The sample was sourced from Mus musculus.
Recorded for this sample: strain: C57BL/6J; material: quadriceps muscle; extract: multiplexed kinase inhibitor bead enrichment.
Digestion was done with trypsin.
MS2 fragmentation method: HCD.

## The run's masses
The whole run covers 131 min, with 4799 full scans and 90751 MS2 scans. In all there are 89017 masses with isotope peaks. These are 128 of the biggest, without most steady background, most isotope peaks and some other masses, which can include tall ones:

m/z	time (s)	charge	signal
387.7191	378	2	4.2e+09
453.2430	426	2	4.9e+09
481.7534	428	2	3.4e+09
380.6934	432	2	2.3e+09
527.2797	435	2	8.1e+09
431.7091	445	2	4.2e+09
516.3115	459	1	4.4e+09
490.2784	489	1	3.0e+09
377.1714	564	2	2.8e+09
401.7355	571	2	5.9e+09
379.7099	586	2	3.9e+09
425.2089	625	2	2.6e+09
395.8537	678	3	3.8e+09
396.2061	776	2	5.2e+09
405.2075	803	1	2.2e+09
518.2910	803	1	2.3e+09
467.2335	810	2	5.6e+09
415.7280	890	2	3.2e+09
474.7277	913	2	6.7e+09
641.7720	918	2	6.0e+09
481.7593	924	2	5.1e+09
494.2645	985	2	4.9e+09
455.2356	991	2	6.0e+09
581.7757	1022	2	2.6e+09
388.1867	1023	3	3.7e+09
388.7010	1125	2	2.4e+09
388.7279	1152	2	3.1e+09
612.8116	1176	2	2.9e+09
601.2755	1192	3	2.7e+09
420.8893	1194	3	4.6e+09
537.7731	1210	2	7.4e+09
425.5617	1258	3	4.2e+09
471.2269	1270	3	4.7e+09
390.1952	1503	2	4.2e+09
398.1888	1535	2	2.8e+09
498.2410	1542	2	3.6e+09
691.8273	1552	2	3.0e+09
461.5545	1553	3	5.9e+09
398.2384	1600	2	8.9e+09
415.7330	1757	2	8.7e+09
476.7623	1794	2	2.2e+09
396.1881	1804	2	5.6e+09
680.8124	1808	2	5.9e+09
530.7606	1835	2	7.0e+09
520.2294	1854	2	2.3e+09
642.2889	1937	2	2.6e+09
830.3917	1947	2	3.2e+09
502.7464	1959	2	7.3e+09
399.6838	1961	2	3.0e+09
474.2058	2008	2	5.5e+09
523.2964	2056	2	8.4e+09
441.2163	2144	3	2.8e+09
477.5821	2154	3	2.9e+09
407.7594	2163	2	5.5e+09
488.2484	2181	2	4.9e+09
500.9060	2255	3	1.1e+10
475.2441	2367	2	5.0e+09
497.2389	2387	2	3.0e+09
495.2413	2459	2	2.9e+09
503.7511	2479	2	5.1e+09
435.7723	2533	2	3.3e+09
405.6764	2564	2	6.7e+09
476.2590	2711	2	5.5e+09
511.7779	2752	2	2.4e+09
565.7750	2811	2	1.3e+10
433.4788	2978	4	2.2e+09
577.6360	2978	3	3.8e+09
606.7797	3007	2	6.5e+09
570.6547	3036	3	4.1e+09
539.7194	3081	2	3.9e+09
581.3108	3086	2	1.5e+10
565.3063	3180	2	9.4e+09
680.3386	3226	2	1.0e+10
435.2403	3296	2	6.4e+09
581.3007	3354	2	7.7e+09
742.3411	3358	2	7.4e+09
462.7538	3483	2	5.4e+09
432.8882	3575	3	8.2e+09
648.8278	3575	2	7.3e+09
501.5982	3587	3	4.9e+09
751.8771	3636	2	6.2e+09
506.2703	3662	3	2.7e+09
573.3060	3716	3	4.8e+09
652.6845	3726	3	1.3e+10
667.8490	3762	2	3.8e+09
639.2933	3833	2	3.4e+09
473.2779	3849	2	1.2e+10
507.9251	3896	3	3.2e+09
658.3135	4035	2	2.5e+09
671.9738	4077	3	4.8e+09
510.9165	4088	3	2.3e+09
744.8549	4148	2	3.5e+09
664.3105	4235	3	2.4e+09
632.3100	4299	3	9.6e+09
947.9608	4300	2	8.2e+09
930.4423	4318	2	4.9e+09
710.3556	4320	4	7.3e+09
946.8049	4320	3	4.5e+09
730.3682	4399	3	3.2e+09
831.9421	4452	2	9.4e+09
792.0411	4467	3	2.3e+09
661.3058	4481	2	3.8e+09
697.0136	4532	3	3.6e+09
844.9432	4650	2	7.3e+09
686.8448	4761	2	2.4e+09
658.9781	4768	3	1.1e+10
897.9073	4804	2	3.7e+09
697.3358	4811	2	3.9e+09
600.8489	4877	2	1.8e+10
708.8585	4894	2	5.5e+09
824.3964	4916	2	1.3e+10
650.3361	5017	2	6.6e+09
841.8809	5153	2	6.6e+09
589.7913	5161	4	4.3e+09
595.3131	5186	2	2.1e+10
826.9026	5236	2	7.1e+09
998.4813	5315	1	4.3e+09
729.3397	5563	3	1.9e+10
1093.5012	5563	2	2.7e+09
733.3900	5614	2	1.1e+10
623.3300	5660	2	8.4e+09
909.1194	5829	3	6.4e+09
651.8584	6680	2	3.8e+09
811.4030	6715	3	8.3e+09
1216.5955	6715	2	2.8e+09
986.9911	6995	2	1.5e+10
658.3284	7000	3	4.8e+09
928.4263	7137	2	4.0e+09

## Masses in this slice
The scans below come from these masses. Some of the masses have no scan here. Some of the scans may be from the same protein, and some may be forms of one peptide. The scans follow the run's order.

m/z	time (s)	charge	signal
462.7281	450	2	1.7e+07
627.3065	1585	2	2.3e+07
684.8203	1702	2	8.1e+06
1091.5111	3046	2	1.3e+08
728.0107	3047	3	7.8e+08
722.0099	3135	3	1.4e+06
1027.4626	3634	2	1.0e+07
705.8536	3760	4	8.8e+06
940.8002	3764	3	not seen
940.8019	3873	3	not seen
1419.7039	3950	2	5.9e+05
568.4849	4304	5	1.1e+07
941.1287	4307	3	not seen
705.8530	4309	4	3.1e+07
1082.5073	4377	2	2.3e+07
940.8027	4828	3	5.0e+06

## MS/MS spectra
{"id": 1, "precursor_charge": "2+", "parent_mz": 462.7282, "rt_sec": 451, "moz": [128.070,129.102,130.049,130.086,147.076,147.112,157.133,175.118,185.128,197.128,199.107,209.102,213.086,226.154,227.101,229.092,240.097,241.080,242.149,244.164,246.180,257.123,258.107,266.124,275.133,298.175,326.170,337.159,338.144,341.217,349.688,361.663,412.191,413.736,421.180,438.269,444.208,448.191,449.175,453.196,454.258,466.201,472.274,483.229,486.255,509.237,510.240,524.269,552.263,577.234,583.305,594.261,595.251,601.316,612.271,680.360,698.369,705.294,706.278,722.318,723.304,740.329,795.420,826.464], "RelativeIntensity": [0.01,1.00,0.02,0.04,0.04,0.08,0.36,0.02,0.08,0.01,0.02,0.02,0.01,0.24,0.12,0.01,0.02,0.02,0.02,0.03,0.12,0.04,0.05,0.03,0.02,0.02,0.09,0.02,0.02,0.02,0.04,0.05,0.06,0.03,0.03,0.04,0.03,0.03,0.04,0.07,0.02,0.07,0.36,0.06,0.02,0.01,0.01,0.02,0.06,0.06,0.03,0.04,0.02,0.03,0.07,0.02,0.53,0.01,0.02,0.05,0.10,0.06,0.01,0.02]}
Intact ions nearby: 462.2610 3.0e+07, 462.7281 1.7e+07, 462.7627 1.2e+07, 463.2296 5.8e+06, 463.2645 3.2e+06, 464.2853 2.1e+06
Hits:
* ALQEAHQQ | confident
Protein: Myosin-4 (Myh4, Q5SX39) (or a close relative)
Peak assignments: [(147.076, "y1"), (275.133, "y2"), (412.191, "y3"), (483.229, "y4"), (612.271, "y5"), (740.329, "y6"), (185.128, "b2"), (130.049, "y1-NH3"), (257.123, "y2-H2O"), (258.107, "y2-NH3"), (466.201, "y4-NH3"), (594.261, "y5-H2O"), (722.318, "y6-H2O"), (723.304, "y6-NH3"), (361.663, "y6-H2O^2"), (157.133, "a2"), (337.159, "internal-AHQ"), (338.144, "internal-EAH")]

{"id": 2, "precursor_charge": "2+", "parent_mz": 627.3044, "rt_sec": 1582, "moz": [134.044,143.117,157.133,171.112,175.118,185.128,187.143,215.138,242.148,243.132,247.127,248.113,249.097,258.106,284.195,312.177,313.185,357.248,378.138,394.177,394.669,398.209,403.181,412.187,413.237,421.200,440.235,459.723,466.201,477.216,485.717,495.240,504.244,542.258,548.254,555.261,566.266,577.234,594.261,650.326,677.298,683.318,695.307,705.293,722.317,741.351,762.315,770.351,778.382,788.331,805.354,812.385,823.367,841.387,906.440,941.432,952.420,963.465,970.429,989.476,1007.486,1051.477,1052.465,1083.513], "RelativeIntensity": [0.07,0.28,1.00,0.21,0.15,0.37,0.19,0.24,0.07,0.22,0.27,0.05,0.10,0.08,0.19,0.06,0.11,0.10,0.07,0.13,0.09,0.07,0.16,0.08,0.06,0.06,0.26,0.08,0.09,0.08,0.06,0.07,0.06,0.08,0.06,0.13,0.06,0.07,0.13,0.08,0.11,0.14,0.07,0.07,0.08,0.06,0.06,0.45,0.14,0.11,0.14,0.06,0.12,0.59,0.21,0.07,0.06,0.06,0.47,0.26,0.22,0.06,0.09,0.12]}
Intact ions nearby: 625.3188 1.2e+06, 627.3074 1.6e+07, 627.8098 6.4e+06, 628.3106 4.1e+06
Compared with scan 1, the neutral mass is about 329.15 Da heavier. The peaks in common include scan 1's b2. Shifted by that mass: that scan's y3 to 741.351 (y6 here), y4 to 812.385 (y7 here), y5 to 941.432 (y8 here).
Hits:
* ALQEAHQQTLD | confident
Protein: Myosin-4 (Myh4, Q5SX39) (or a close relative)
Peak assignments: [(134.044, "y1"), (247.127, "y2"), (741.351, "y6"), (812.385, "y7"), (941.432, "y8"), (185.128, "b2"), (313.185, "b3"), (650.326, "b6"), (778.382, "b7"), (906.440, "b8"), (1007.486, "b9"), (504.244, "b9^2"), (1051.477, "y9-H2O"), (1052.465, "y9-NH3"), (989.476, "b9-H2O"), (495.240, "b9-H2O^2"), (157.133, "a2"), (466.201, "internal-QEAH")]

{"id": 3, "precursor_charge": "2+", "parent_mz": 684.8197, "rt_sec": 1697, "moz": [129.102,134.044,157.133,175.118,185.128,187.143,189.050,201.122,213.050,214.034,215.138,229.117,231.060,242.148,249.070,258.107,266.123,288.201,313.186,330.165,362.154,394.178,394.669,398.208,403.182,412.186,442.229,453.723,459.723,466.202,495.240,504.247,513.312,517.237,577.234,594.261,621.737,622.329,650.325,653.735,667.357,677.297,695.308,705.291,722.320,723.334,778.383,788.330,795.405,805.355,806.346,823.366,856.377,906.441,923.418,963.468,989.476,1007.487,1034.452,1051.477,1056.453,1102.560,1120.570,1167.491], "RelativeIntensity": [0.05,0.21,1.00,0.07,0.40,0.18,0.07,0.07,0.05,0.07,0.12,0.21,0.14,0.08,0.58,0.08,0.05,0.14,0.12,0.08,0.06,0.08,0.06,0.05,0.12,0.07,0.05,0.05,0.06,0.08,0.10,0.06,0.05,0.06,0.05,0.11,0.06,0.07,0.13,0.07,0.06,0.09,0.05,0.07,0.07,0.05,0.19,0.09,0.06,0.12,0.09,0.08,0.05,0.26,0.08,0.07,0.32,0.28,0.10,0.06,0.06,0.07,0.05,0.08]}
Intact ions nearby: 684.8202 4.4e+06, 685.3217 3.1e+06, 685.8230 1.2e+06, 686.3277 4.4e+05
Compared with scan 2, this peptide measures about 115.03 Da heavier. Recurring here: scan 2's b2, b3, b6, b7, b8, b9, b9^2 and y1. Moved by the same mass: that scan's y2 to 362.154 (y3 here), y6 to 856.377 (y7 here), y8 to 1056.453 (y9 here).
Hits:
* ALQEAHQQTLDD | confident
Protein: Myosin-4 (Myh4, Q5SX39) (or a close relative)
Peak assignments: [(134.044, "y1"), (249.070, "y2"), (362.154, "y3"), (856.377, "y7"), (1056.453, "y9"), (185.128, "b2"), (313.186, "b3"), (442.229, "b4"), (650.325, "b6"), (778.383, "b7"), (906.441, "b8"), (453.723, "b8^2"), (1007.487, "b9"), (504.247, "b9^2"), (1120.570, "b10"), (231.060, "y2-H2O"), (1167.491, "y10-NH3"), (989.476, "b9-H2O"), (495.240, "b9-H2O^2"), (1102.560, "b10-H2O"), (157.133, "a2"), (622.329, "a6"), (187.143, "internal-TL-CO"), (201.122, "internal-LD-CO"), (215.138, "internal-TL"), (229.117, "internal-LD"), (242.148, "internal-LQ"), (258.107, "internal-QE"), (266.123, "internal-HQ"), (330.165, "internal-TLD"), (466.202, "internal-QEAH")]

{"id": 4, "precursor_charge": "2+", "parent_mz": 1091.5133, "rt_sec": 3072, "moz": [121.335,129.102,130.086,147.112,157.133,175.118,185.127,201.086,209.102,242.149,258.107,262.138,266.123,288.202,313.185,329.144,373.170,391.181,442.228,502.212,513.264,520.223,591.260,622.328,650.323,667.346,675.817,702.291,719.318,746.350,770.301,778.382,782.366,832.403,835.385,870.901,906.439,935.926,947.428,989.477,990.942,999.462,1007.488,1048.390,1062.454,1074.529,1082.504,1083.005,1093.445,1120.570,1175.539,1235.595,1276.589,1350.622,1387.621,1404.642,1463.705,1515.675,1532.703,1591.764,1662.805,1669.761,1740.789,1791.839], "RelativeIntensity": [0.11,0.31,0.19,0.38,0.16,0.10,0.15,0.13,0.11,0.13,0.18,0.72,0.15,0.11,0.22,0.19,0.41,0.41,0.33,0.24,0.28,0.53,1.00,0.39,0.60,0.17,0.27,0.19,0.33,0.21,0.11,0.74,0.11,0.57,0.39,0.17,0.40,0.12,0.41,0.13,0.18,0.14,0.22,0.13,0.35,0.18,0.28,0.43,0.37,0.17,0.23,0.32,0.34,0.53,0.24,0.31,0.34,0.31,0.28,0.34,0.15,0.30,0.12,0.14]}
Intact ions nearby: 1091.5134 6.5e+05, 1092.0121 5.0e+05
Relative to scan 3, the neutral mass is about 813.39 Da heavier. The peaks in common include scan 3's b2, b3, b4, b6, b7, b8, b9 and b10. Moved by the same mass: that scan's y1 to 947.428 (y8 here), y2 to 1062.454 (y9 here), y3 to 1175.539 (y10 here), y7 to 1669.761 (y14 here).
Hits:
* ALQEAHQQTLDDLQAEEDK | confident
Protein: Myosin-4 (Myh4, Q5SX39) (or a close relative)
Peak assignments: [(147.112, "y1"), (262.138, "y2"), (391.181, "y3"), (520.223, "y4"), (591.260, "y5"), (719.318, "y6"), (832.403, "y7"), (947.428, "y8"), (1062.454, "y9"), (1175.539, "y10"), (1276.589, "y11"), (1404.642, "y12"), (1532.703, "y13"), (1669.761, "y14"), (835.385, "y14^2"), (1740.789, "y15"), (870.901, "y15^2"), (185.127, "b2"), (313.185, "b3"), (442.228, "b4"), (513.264, "b5"), (650.323, "b6"), (778.382, "b7"), (906.439, "b8"), (1007.488, "b9"), (1120.570, "b10"), (1235.595, "b11"), (1350.622, "b12"), (675.817, "b12^2"), (1463.705, "b13"), (1591.764, "b14"), (1662.805, "b15"), (1791.839, "b16"), (129.102, "y1-H2O"), (130.086, "y1-NH3"), (373.170, "y3-H2O"), (502.212, "y4-H2O"), (702.291, "y6-NH3"), (1387.621, "y12-NH3"), (1515.675, "y13-NH3"), (990.942, "y17-NH3^2"), (989.477, "b9-H2O"), (157.133, "a2"), (622.328, "a6"), (1082.504, "parent-H2O^2"), (1083.005, "parent-NH3^2"), (201.086, "internal-EA"), (209.102, "internal-AH"), (242.149, "internal-LQ"), (258.107, "internal-QE"), (266.123, "internal-HQ"), (329.144, "internal-QEA")]

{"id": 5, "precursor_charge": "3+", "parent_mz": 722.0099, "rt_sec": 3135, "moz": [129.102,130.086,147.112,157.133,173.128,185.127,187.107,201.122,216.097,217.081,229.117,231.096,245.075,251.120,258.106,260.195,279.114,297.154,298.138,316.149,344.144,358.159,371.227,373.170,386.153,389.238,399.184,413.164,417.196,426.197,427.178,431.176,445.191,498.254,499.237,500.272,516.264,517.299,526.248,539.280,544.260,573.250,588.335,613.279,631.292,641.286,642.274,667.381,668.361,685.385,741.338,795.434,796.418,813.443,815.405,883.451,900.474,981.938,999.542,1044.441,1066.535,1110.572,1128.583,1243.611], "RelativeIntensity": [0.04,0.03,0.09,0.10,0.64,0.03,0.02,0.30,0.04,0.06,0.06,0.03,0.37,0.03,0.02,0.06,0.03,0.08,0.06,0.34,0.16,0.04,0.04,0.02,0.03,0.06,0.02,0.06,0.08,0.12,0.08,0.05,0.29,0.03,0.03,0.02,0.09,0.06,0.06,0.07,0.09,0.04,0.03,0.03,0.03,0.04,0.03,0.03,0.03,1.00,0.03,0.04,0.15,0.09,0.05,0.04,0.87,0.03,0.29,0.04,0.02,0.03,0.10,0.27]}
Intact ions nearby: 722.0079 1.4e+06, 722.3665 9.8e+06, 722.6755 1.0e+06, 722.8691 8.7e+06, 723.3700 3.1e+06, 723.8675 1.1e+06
Hits: none found

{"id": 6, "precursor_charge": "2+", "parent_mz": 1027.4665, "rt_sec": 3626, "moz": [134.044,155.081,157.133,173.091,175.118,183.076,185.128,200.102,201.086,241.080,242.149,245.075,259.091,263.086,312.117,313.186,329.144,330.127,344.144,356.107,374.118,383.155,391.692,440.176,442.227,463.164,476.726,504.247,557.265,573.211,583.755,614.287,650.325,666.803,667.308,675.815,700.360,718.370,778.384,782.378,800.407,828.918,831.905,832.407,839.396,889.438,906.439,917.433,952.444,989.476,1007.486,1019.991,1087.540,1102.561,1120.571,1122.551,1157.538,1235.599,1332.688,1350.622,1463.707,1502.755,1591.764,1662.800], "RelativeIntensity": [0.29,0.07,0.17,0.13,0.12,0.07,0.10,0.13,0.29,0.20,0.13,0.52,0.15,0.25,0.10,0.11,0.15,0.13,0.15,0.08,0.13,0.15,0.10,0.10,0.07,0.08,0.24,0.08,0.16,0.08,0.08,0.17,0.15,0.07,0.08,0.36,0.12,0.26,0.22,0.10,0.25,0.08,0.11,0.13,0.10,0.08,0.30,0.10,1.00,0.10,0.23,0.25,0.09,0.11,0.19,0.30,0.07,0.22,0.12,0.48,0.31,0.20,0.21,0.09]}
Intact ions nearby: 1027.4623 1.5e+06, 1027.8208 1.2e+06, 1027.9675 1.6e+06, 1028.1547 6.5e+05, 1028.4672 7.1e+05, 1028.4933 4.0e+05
Relative to scan 4, this peptide measures about 128.09 Da lighter. The peaks in common include scan 4's b9, b10, b11, b12, b12^2, b13, b14 and b15. Shifted by that mass: scan 4's y2 to 134.044 (y1 here), y3 to 263.086 (y2 here), y5 to 463.164 (y4 here).
Hits:
* ALQEAHQQTLDDLQAEED | confident
Protein: Myosin-4 (Myh4, Q5SX39) (or a close relative)
Peak assignments: [(134.044, "y1"), (263.086, "y2"), (463.164, "y4"), (185.128, "b2"), (313.186, "b3"), (442.227, "b4"), (650.325, "b6"), (778.384, "b7"), (906.439, "b8"), (1007.486, "b9"), (504.247, "b9^2"), (1120.571, "b10"), (1235.599, "b11"), (1350.622, "b12"), (675.815, "b12^2"), (1463.707, "b13"), (1591.764, "b14"), (1662.800, "b15"), (831.905, "b15^2"), (245.075, "y2-H2O"), (374.118, "y3-H2O"), (573.211, "y5-H2O"), (989.476, "b9-H2O"), (1102.561, "b10-H2O"), (666.803, "b12-H2O^2"), (667.308, "b12-NH3^2"), (157.133, "a2"), (173.091, "internal-EA-CO"), (183.076, "internal-EA-H2O"), (200.102, "internal-QA"), (201.086, "internal-EA"), (241.080, "internal-EE-H2O"), (242.149, "internal-LQ"), (259.091, "internal-EE"), (312.117, "internal-AEE-H2O"), (329.144, "internal-QEA"), (330.127, "internal-AEE"), (344.144, "internal-LDD"), (832.407, "b15^2+i")]

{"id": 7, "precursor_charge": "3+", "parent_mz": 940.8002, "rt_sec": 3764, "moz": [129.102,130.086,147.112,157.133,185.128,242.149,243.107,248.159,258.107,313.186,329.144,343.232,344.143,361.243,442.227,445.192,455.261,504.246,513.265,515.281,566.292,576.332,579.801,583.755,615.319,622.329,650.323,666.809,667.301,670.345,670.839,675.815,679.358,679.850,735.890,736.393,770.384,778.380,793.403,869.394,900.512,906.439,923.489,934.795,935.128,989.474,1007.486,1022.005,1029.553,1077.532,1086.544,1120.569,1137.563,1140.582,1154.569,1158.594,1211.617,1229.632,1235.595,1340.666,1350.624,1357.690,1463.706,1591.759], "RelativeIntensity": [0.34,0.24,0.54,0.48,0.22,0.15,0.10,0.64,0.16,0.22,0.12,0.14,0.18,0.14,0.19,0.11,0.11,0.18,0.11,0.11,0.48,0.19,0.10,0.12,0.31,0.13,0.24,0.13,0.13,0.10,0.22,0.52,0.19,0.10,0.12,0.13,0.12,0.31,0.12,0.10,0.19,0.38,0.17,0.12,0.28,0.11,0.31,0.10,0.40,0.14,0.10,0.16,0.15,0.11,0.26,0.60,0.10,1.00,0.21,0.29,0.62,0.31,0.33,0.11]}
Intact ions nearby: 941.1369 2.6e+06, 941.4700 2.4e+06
Relative to scan 4, this peptide measures about 638.37 Da heavier. The peaks in common include that scan's b9, b10, b11, b12, b12^2, b13, b14 and y1. Shifted by that mass: scan 4's y2 to 900.512 (y8 here), y3 to 1029.553 (y9 here), y4 to 1158.594 (y10 here), y5 to 1229.632 (y11 here), y6 to 1357.690 (y12 here).
Hits:
* ALQEAHQQTLDDLQAEED(-h2o)KVNTLTK | probable
Protein: Myosin-4 (Myh4, Q5SX39) (or a close relative)
Peak assignments: [(147.112, "y1"), (248.159, "y2"), (361.243, "y3"), (576.332, "y5"), (900.512, "y8"), (1029.553, "y9"), (515.281, "y9^2"), (1158.594, "y10"), (579.801, "y10^2"), (1229.632, "y11"), (615.319, "y11^2"), (1357.690, "y12"), (735.890, "y13^2"), (793.403, "y14^2"), (1022.005, "y18^2"), (1154.569, "y20^2"), (185.128, "b2"), (313.186, "b3"), (442.227, "b4"), (513.265, "b5"), (650.323, "b6"), (778.380, "b7"), (906.439, "b8"), (1007.486, "b9"), (504.246, "b9^2"), (1120.569, "b10"), (1235.595, "b11"), (1350.624, "b12"), (675.815, "b12^2"), (1463.706, "b13"), (1591.759, "b14"), (129.102, "y1-H2O"), (130.086, "y1-NH3"), (343.232, "y3-H2O"), (1140.582, "y10-H2O"), (1211.617, "y11-H2O"), (1340.666, "y12-NH3"), (670.345, "y12-H2O^2"), (670.839, "y12-NH3^2"), (1077.532, "y19-NH3^2"), (989.474, "b9-H2O"), (666.809, "b12-H2O^2"), (667.301, "b12-NH3^2"), (157.133, "a2"), (622.329, "a6"), (934.795, "parent-H2O^3"), (935.128, "parent-NH3^3"), (242.149, "internal-LQ"), (258.107, "internal-QE"), (329.144, "internal-QEA"), (344.143, "internal-LDD"), (445.192, "internal-TLDD"), (736.393, "y13^2+i")]

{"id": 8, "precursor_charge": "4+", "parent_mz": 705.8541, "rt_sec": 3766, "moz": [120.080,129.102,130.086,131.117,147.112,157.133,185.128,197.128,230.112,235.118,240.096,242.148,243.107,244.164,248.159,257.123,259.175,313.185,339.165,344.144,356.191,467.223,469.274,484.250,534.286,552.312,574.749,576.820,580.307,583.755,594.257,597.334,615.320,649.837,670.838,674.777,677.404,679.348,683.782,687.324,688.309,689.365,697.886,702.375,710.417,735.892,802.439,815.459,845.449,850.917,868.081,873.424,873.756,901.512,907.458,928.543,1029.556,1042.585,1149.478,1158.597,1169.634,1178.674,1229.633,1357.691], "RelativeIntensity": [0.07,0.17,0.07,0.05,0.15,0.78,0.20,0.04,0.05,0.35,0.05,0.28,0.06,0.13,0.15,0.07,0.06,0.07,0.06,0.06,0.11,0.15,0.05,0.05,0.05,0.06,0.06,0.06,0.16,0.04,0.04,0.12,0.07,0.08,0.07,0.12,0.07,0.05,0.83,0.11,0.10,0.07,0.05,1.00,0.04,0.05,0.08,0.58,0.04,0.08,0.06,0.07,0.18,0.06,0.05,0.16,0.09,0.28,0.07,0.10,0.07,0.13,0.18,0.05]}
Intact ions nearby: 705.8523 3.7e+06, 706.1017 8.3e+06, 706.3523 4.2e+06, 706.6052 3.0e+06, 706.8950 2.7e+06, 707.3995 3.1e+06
Hits:
* ALQEAHQQTLDDLQAEED(-h2o)KVNTLTK | unlikely
* ALQEAHQQTLDDLQAEEDKVNT(-h2o)LTK | unlikely
* ALQEAHQQTLDDLQAEE(-h2o)DKVNTLTK | unlikely
Protein: Myosin-4 (Myh4, Q5SX39) (or a close relative), if the peptide is right
Peak assignments for the leading candidate: [(147.112, "y1"), (248.159, "y2"), (1029.556, "y9"), (1158.597, "y10"), (1229.633, "y11"), (615.320, "y11^2"), (1357.691, "y12"), (679.348, "y12^2"), (735.892, "y13^2"), (850.917, "y15^2"), (907.458, "y16^2"), (185.128, "b2"), (313.185, "b3"), (129.102, "y1-H2O"), (130.086, "y1-NH3"), (670.838, "y12-NH3^2"), (157.133, "a2"), (344.144, "internal-LDD")]

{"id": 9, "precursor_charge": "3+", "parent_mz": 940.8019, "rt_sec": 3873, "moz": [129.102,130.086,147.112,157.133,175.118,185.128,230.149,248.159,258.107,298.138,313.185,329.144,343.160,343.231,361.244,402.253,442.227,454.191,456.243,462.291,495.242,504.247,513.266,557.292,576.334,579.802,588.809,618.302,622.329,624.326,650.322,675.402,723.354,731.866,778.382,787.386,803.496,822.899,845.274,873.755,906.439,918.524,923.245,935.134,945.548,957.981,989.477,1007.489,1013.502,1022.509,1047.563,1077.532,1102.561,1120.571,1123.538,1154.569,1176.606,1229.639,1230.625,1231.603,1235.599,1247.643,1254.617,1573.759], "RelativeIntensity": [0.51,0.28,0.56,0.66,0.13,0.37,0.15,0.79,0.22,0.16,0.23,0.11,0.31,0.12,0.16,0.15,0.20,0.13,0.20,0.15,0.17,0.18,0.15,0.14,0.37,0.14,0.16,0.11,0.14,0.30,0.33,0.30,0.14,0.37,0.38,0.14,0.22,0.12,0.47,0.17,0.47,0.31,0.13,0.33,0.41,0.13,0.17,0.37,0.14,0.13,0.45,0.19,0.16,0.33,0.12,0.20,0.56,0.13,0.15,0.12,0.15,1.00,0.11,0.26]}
Same precursor as scan 7, but 2 min later. A modification may sit on another residue here, which would move the fragments between the two sites. Recurring here: that scan's b9^2, b10, b11, y1, y2, y3, y5 and y20^2.
Hits:
* ALQEAHQQTLDD(-h2o)LQAEEDKVNTLTK | probable
Protein: Myosin-4 (Myh4, Q5SX39) (or a close relative)
Peak assignments: [(147.112, "y1"), (248.159, "y2"), (361.244, "y3"), (462.291, "y4"), (576.334, "y5"), (675.402, "y6"), (803.496, "y7"), (402.253, "y7^2"), (918.524, "y8"), (1047.563, "y9"), (1176.606, "y10"), (588.809, "y10^2"), (1247.643, "y11"), (624.326, "y11^2"), (957.981, "y17^2"), (1154.569, "y20^2"), (1254.617, "y22^2"), (185.128, "b2"), (313.185, "b3"), (442.227, "b4"), (513.266, "b5"), (650.322, "b6"), (778.382, "b7"), (906.439, "b8"), (1007.489, "b9"), (504.247, "b9^2"), (1120.571, "b10"), (1235.599, "b11"), (618.302, "b11^2"), (723.354, "b13^2"), (1573.759, "b14"), (787.386, "b14^2"), (822.899, "b15^2"), (129.102, "y1-H2O"), (130.086, "y1-NH3"), (230.149, "y2-H2O"), (343.231, "y3-H2O"), (579.802, "y10-H2O^2"), (1229.639, "y11-H2O"), (1230.625, "y11-NH3"), (1013.502, "y18-NH3^2"), (1077.532, "y19-NH3^2"), (989.477, "b9-H2O"), (495.242, "b9-H2O^2"), (1102.561, "b10-H2O"), (157.133, "a2"), (622.329, "a6"), (935.134, "parent-NH3^3"), (258.107, "internal-QE"), (329.144, "internal-QEA"), (454.191, "internal-DD(-h2o)LQ")]

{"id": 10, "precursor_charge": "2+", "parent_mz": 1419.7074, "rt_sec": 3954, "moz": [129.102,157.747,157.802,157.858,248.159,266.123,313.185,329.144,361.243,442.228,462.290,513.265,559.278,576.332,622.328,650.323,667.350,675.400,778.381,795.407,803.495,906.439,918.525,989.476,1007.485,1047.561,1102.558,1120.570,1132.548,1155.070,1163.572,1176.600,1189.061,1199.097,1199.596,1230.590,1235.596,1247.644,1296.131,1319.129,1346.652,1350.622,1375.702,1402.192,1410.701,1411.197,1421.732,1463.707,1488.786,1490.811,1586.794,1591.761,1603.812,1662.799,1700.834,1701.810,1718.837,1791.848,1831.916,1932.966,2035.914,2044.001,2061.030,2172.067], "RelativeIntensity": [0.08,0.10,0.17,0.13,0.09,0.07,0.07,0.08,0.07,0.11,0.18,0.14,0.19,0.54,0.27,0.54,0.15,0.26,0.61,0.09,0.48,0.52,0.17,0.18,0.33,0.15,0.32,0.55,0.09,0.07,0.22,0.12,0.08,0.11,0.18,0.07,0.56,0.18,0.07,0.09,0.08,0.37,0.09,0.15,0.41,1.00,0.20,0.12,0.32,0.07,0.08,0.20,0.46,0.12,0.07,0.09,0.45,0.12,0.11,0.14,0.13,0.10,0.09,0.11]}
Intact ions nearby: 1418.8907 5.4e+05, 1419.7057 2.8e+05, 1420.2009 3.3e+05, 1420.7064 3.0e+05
Relative to scan 9, the neutral mass is about 18.02 Da heavier. Recurring here: that scan's y4, y5, y6, y7, y8, y9, y10 and y11. Shifted by that mass, divided by the ion's charge: scan 9's b14 to 1591.761, y20^2 to 1163.572.
Hits:
* ALQEAHQQTLDDLQAEEDKVNTLTK | confident
Protein: Myosin-4 (Myh4, Q5SX39) (or a close relative)
Peak assignments: [(248.159, "y2"), (361.243, "y3"), (462.290, "y4"), (576.332, "y5"), (675.400, "y6"), (803.495, "y7"), (918.525, "y8"), (1047.561, "y9"), (1176.600, "y10"), (1247.644, "y11"), (1375.702, "y12"), (1488.786, "y13"), (1603.812, "y14"), (1718.837, "y15"), (1831.916, "y16"), (1932.966, "y17"), (2061.030, "y18"), (1163.572, "y20^2"), (1199.097, "y21^2"), (313.185, "b3"), (442.228, "b4"), (513.265, "b5"), (650.323, "b6"), (778.381, "b7"), (906.439, "b8"), (1007.485, "b9"), (1120.570, "b10"), (1235.596, "b11"), (1350.622, "b12"), (1463.707, "b13"), (1591.761, "b14"), (1662.799, "b15"), (1791.848, "b16"), (2035.914, "b18"), (1189.061, "b21^2"), (1296.131, "b23^2"), (1346.652, "b24^2"), (129.102, "y1-H2O"), (1586.794, "y14-NH3"), (1700.834, "y15-H2O"), (1701.810, "y15-NH3"), (2044.001, "y18-NH3"), (2172.067, "y19-NH3"), (1155.070, "y20-NH3^2"), (1319.129, "y23-NH3^2"), (989.476, "b9-H2O"), (1102.558, "b10-H2O"), (1230.590, "b22-H2O^2"), (622.328, "a6"), (1410.701, "parent-H2O^2"), (1411.197, "parent-NH3^2"), (266.123, "internal-HQ"), (329.144, "internal-QEA"), (1199.596, "y21^2+i")]

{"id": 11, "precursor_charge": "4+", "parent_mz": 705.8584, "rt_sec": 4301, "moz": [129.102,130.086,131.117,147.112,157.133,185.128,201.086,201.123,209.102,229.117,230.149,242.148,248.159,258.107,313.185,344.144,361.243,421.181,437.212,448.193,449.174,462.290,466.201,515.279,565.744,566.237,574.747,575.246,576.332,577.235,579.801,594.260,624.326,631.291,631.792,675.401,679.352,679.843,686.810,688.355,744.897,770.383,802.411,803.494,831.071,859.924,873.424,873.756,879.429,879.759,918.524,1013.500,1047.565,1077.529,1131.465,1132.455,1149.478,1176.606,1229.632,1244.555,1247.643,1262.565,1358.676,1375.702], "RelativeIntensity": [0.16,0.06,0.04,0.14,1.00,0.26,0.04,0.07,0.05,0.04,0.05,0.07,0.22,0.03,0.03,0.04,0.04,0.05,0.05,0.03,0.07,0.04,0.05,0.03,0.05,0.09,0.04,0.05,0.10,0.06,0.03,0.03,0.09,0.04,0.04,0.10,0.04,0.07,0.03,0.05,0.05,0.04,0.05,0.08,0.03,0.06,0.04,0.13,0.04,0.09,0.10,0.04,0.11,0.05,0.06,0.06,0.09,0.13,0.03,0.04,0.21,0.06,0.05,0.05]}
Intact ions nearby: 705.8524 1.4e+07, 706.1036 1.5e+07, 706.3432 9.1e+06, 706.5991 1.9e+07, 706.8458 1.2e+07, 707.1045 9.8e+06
Same neutral mass as scan 9, in a different charge state, but 7 min later. A modification may sit on another residue here, which would move the fragments between the two sites. Shared peaks include that scan's y5, y6, y7, y8, y9, y10, y11 and y11^2.
Hits:
* ALQEAHQQT(-h2o)LDDLQAEEDKVNTLTK | possible
* ALQE(-h2o)AHQQTLDDLQAEEDKVNTLTK | unlikely
* ALQEAHQQTLD(-h2o)DLQAEEDKVNTLTK | unlikely
Protein: Myosin-4 (Myh4, Q5SX39) (or a close relative)
Peak assignments for the leading candidate: [(147.112, "y1"), (248.159, "y2"), (361.243, "y3"), (462.290, "y4"), (576.332, "y5"), (675.401, "y6"), (803.494, "y7"), (918.524, "y8"), (1047.565, "y9"), (1176.606, "y10"), (1247.643, "y11"), (624.326, "y11^2"), (1375.702, "y12"), (688.355, "y12^2"), (744.897, "y13^2"), (802.411, "y14^2"), (859.924, "y15^2"), (879.429, "y23^3"), (185.128, "b2"), (313.185, "b3"), (129.102, "y1-H2O"), (130.086, "y1-NH3"), (230.149, "y2-H2O"), (515.279, "y9-H2O^2"), (579.801, "y10-H2O^2"), (1229.632, "y11-H2O"), (1358.676, "y12-NH3"), (679.352, "y12-H2O^2"), (679.843, "y12-NH3^2"), (1013.500, "y18-NH3^2"), (1077.529, "y19-NH3^2"), (157.133, "a2"), (201.086, "internal-EA"), (201.123, "internal-LD-CO"), (209.102, "internal-AH"), (229.117, "internal-LD"), (242.148, "internal-LQ"), (258.107, "internal-QE"), (344.144, "internal-LDD"), (466.201, "internal-QEAH"), (879.759, "y23^3+i")]

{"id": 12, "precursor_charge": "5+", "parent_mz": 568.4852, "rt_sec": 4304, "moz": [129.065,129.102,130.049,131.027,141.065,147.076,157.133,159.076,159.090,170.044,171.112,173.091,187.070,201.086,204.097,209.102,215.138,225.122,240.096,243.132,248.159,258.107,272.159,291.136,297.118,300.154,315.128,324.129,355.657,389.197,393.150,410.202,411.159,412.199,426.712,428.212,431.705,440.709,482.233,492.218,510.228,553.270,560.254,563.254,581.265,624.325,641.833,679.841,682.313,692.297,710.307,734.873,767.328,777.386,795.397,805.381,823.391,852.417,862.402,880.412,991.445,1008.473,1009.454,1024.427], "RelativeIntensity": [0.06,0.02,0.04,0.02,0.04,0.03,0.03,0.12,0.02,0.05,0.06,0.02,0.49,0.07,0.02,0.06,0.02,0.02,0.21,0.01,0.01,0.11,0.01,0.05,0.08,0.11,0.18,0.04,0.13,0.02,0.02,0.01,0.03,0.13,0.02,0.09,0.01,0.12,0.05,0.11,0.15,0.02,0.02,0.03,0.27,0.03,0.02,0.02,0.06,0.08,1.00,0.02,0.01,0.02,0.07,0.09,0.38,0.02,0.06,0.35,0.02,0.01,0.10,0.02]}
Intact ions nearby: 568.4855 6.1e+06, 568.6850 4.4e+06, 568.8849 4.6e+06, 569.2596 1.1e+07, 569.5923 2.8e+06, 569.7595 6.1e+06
Hits:
* ALQEAHQQTLDDLQAEEDKVNTLTK | possible
Protein: Myosin-4 (Myh4, Q5SX39) (or a close relative), if the peptide is right
Peak assignments: [(248.159, "y2"), (624.325, "y11^2"), (129.102, "y1-H2O"), (679.841, "y12-NH3^2"), (823.391, "b15-NH3^2"), (1009.454, "b18-H2O^2"), (157.133, "a2")]

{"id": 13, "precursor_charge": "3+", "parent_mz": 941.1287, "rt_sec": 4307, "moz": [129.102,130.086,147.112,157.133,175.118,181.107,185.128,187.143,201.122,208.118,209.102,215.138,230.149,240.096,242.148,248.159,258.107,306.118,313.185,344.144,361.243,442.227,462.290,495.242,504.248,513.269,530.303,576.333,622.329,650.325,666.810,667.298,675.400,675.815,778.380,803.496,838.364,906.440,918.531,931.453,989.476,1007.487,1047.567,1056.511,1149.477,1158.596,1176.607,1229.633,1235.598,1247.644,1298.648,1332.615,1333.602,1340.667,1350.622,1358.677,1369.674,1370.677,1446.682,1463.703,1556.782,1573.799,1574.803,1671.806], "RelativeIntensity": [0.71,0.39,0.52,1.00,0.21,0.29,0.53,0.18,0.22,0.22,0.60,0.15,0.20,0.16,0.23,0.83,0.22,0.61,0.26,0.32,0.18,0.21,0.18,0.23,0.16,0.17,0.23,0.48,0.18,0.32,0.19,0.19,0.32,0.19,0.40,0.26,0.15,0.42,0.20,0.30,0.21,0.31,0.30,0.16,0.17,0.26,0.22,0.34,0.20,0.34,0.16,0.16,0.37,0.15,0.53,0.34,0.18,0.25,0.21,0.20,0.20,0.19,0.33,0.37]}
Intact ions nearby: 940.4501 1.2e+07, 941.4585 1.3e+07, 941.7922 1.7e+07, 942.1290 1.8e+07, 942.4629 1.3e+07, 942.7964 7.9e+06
Relative to scan 10, this peptide measures about 17.04 Da lighter. The peaks in common include scan 10's y3, y4, y5, y6, y7, y9, y10 and y11. Moved by the same mass: that scan's y12 to 1358.677.
Hits:
* ALQEAHQQTLDDLQ(-nh3)AEEDKVNTLTK | probable
Protein: Myosin-4 (Myh4, Q5SX39) (or a close relative)
Peak assignments: [(147.112, "y1"), (248.159, "y2"), (361.243, "y3"), (462.290, "y4"), (576.333, "y5"), (675.400, "y6"), (803.496, "y7"), (1047.567, "y9"), (1176.607, "y10"), (1247.644, "y11"), (1358.677, "y12"), (185.128, "b2"), (313.185, "b3"), (442.227, "b4"), (513.269, "b5"), (650.325, "b6"), (778.380, "b7"), (906.440, "b8"), (1007.487, "b9"), (504.248, "b9^2"), (1235.598, "b11"), (1350.622, "b12"), (675.815, "b12^2"), (1463.703, "b13"), (129.102, "y1-H2O"), (130.086, "y1-NH3"), (230.149, "y2-H2O"), (1158.596, "y10-H2O"), (1229.633, "y11-H2O"), (1340.667, "y12-H2O"), (989.476, "b9-H2O"), (495.242, "b9-H2O^2"), (1332.615, "b12-H2O"), (1333.602, "b12-NH3"), (666.810, "b12-H2O^2"), (667.298, "b12-NH3^2"), (1446.682, "b13-NH3"), (157.133, "a2"), (622.329, "a6"), (181.107, "internal-AH-CO"), (187.143, "internal-TL-CO"), (209.102, "internal-AH"), (215.138, "internal-TL"), (240.096, "internal-QE-H2O"), (242.148, "internal-LQ"), (258.107, "internal-QE"), (344.144, "internal-LDD")]

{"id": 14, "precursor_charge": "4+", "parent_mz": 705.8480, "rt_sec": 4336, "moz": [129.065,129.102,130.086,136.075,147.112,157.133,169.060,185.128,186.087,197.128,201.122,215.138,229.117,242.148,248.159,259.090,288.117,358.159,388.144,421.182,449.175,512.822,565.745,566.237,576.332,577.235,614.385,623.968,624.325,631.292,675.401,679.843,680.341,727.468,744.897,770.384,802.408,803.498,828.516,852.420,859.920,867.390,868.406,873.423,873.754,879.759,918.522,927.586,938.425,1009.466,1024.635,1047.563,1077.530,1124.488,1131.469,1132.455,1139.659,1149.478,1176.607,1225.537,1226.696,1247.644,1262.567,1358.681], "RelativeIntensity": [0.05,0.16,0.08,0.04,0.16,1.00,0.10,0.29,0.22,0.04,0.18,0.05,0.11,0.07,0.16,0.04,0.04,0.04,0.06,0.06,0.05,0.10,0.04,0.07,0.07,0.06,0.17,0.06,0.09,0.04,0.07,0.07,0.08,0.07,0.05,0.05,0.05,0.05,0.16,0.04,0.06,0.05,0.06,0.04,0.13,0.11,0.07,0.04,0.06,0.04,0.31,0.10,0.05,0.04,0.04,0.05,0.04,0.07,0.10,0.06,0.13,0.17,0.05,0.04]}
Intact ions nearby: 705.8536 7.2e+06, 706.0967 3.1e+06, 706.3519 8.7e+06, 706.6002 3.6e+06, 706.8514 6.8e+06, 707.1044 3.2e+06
The same neutral mass as scan 7, at another charge, but 10 min later. A modification may sit on another residue here, which would move the fragments between the two sites. Recurring here: scan 7's b2, y1, y2 and y5.
Hits:
* ALQEAHQQT(-h2o)LDDLQAEEDKVNTLTK | possible
* ALQE(-h2o)AHQQTLDDLQAEEDKVNTLTK | unlikely
* ALQEAHQQTLD(-h2o)DLQAEEDKVNTLTK | unlikely
Protein: Myosin-4 (Myh4, Q5SX39) (or a close relative)
Peak assignments for the leading candidate: [(147.112, "y1"), (248.159, "y2"), (576.332, "y5"), (675.401, "y6"), (803.498, "y7"), (918.522, "y8"), (1047.563, "y9"), (1176.607, "y10"), (1247.644, "y11"), (624.325, "y11^2"), (744.897, "y13^2"), (802.408, "y14^2"), (859.920, "y15^2"), (185.128, "b2"), (129.102, "y1-H2O"), (130.086, "y1-NH3"), (1358.681, "y12-NH3"), (679.843, "y12-NH3^2"), (1077.530, "y19-NH3^2"), (157.133, "a2"), (197.128, "internal-T(-h2o)L"), (201.122, "internal-LD-CO"), (215.138, "internal-TL"), (229.117, "internal-LD"), (242.148, "internal-LQ"), (259.090, "internal-EE"), (680.341, "y12-NH3^2+i")]

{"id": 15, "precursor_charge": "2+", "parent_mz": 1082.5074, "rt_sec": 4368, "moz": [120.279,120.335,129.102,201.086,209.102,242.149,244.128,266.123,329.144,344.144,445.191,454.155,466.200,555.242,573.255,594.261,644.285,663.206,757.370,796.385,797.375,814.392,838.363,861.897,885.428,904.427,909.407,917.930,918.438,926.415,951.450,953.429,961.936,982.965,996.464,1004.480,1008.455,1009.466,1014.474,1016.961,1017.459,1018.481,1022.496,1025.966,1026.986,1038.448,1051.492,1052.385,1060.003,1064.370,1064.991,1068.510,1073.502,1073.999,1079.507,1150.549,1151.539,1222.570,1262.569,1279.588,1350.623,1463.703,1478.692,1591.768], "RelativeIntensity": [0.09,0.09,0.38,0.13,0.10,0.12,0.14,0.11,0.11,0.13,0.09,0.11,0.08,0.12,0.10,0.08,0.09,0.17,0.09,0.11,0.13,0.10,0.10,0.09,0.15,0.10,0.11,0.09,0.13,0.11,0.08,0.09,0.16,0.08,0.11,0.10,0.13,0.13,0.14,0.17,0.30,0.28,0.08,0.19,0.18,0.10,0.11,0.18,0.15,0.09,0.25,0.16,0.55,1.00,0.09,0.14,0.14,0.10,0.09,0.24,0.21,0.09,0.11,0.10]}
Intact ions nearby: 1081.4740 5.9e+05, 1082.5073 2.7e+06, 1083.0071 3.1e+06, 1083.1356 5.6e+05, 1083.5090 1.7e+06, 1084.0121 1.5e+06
Hits: no reliable match

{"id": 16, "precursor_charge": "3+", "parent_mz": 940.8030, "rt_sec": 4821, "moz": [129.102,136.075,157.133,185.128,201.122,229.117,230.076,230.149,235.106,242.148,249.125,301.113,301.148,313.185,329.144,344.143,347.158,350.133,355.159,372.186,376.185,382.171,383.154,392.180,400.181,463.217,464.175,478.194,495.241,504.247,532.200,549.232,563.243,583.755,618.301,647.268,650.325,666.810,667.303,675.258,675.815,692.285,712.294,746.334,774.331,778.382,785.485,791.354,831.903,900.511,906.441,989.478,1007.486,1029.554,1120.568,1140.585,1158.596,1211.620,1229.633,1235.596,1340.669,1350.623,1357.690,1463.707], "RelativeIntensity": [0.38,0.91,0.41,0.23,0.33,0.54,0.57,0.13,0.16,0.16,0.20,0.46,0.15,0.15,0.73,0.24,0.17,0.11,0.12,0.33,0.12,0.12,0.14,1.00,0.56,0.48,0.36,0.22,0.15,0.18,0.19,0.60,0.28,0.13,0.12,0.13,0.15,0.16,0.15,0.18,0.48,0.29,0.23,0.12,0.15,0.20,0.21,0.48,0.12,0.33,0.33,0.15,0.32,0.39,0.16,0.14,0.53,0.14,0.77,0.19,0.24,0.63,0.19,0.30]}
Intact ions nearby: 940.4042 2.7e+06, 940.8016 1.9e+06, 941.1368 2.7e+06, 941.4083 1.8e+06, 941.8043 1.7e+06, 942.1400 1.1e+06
Same precursor as scan 9, but 16 min later. A modification may sit on another residue here, which would move the fragments between the two sites. The peaks in common include scan 9's b6, b7, b8, b9, b9^2, b10, b11 and b11^2.
Hits:
* ALQEAHQQTLDDLQAEEDKVNTLT(-h2o)K | likely
* ALQEAHQQTLDDLQAEEDKVNT(-h2o)LTK | unlikely
Protein: Myosin-4 (Myh4, Q5SX39) (or a close relative), if the peptide is right
Peak assignments for the leading candidate: [(230.149, "y2"), (785.485, "y7"), (900.511, "y8"), (1029.554, "y9"), (1158.596, "y10"), (1229.633, "y11"), (1357.690, "y12"), (185.128, "b2"), (313.185, "b3"), (650.325, "b6"), (778.382, "b7"), (906.441, "b8"), (1007.486, "b9"), (504.247, "b9^2"), (1120.568, "b10"), (1235.596, "b11"), (618.301, "b11^2"), (1350.623, "b12"), (675.815, "b12^2"), (1463.707, "b13"), (831.903, "b15^2"), (129.102, "y1-H2O"), (1140.585, "y10-H2O"), (1211.620, "y11-H2O"), (1340.669, "y12-NH3"), (989.478, "b9-H2O"), (495.241, "b9-H2O^2"), (666.810, "b12-H2O^2"), (667.303, "b12-NH3^2"), (157.133, "a2"), (201.122, "internal-LD-CO"), (229.117, "internal-LD"), (242.148, "internal-LQ"), (329.144, "internal-QEA"), (344.143, "internal-LDD")]

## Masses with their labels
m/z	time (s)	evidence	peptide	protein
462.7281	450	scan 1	ALQEAHQQ	Myh4 (or a close relative)
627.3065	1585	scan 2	ALQEAHQQTLD	Myh4 (or a close relative)
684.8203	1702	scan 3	ALQEAHQQTLDD	Myh4 (or a close relative)
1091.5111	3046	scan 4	ALQEAHQQTLDDLQAEEDK	Myh4 (or a close relative)
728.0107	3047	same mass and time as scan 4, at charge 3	ALQEAHQQTLDDLQAEEDK	Myh4 (or a close relative)
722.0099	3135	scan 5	unassigned	-
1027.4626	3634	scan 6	ALQEAHQQTLDDLQAEED	Myh4 (or a close relative)
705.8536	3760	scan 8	ALQEAHQQTLDDLQAEED(-h2o)KVNTLTK (only a guess)	Myh4 (or a close relative), if the peptide is right
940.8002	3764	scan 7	ALQEAHQQTLDDLQAEED(-h2o)KVNTLTK	Myh4 (or a close relative)
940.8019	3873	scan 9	ALQEAHQQTLDD(-h2o)LQAEEDKVNTLTK	Myh4 (or a close relative)
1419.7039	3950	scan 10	ALQEAHQQTLDDLQAEEDKVNTLTK	Myh4 (or a close relative)
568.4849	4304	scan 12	ALQEAHQQTLDDLQAEEDKVNTLTK (uncertain)	Myh4 (or a close relative), if the peptide is right
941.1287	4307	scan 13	ALQEAHQQTLDDLQ(-nh3)AEEDKVNTLTK	Myh4 (or a close relative)
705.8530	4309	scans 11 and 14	ALQEAHQQT(-h2o)LDDLQAEEDKVNTLTK (site uncertain)	Myh4 (or a close relative)
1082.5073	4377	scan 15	unassigned	-
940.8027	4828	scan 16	ALQEAHQQTLDDLQAEEDKVNTLT(-h2o)K (uncertain)	Myh4 (or a close relative), if the peptide is right

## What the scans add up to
- Scans 1, 2, 3, 4, 6, 7, 9, 10, 11, 13 and 14: 6 peptides of Myosin-4 (Myh4, Q5SX39). These scans cover residues 1002-1026 of its 1939 residues. Each could also come from a close relative. Scans 8, 12 and 16 may belong here too.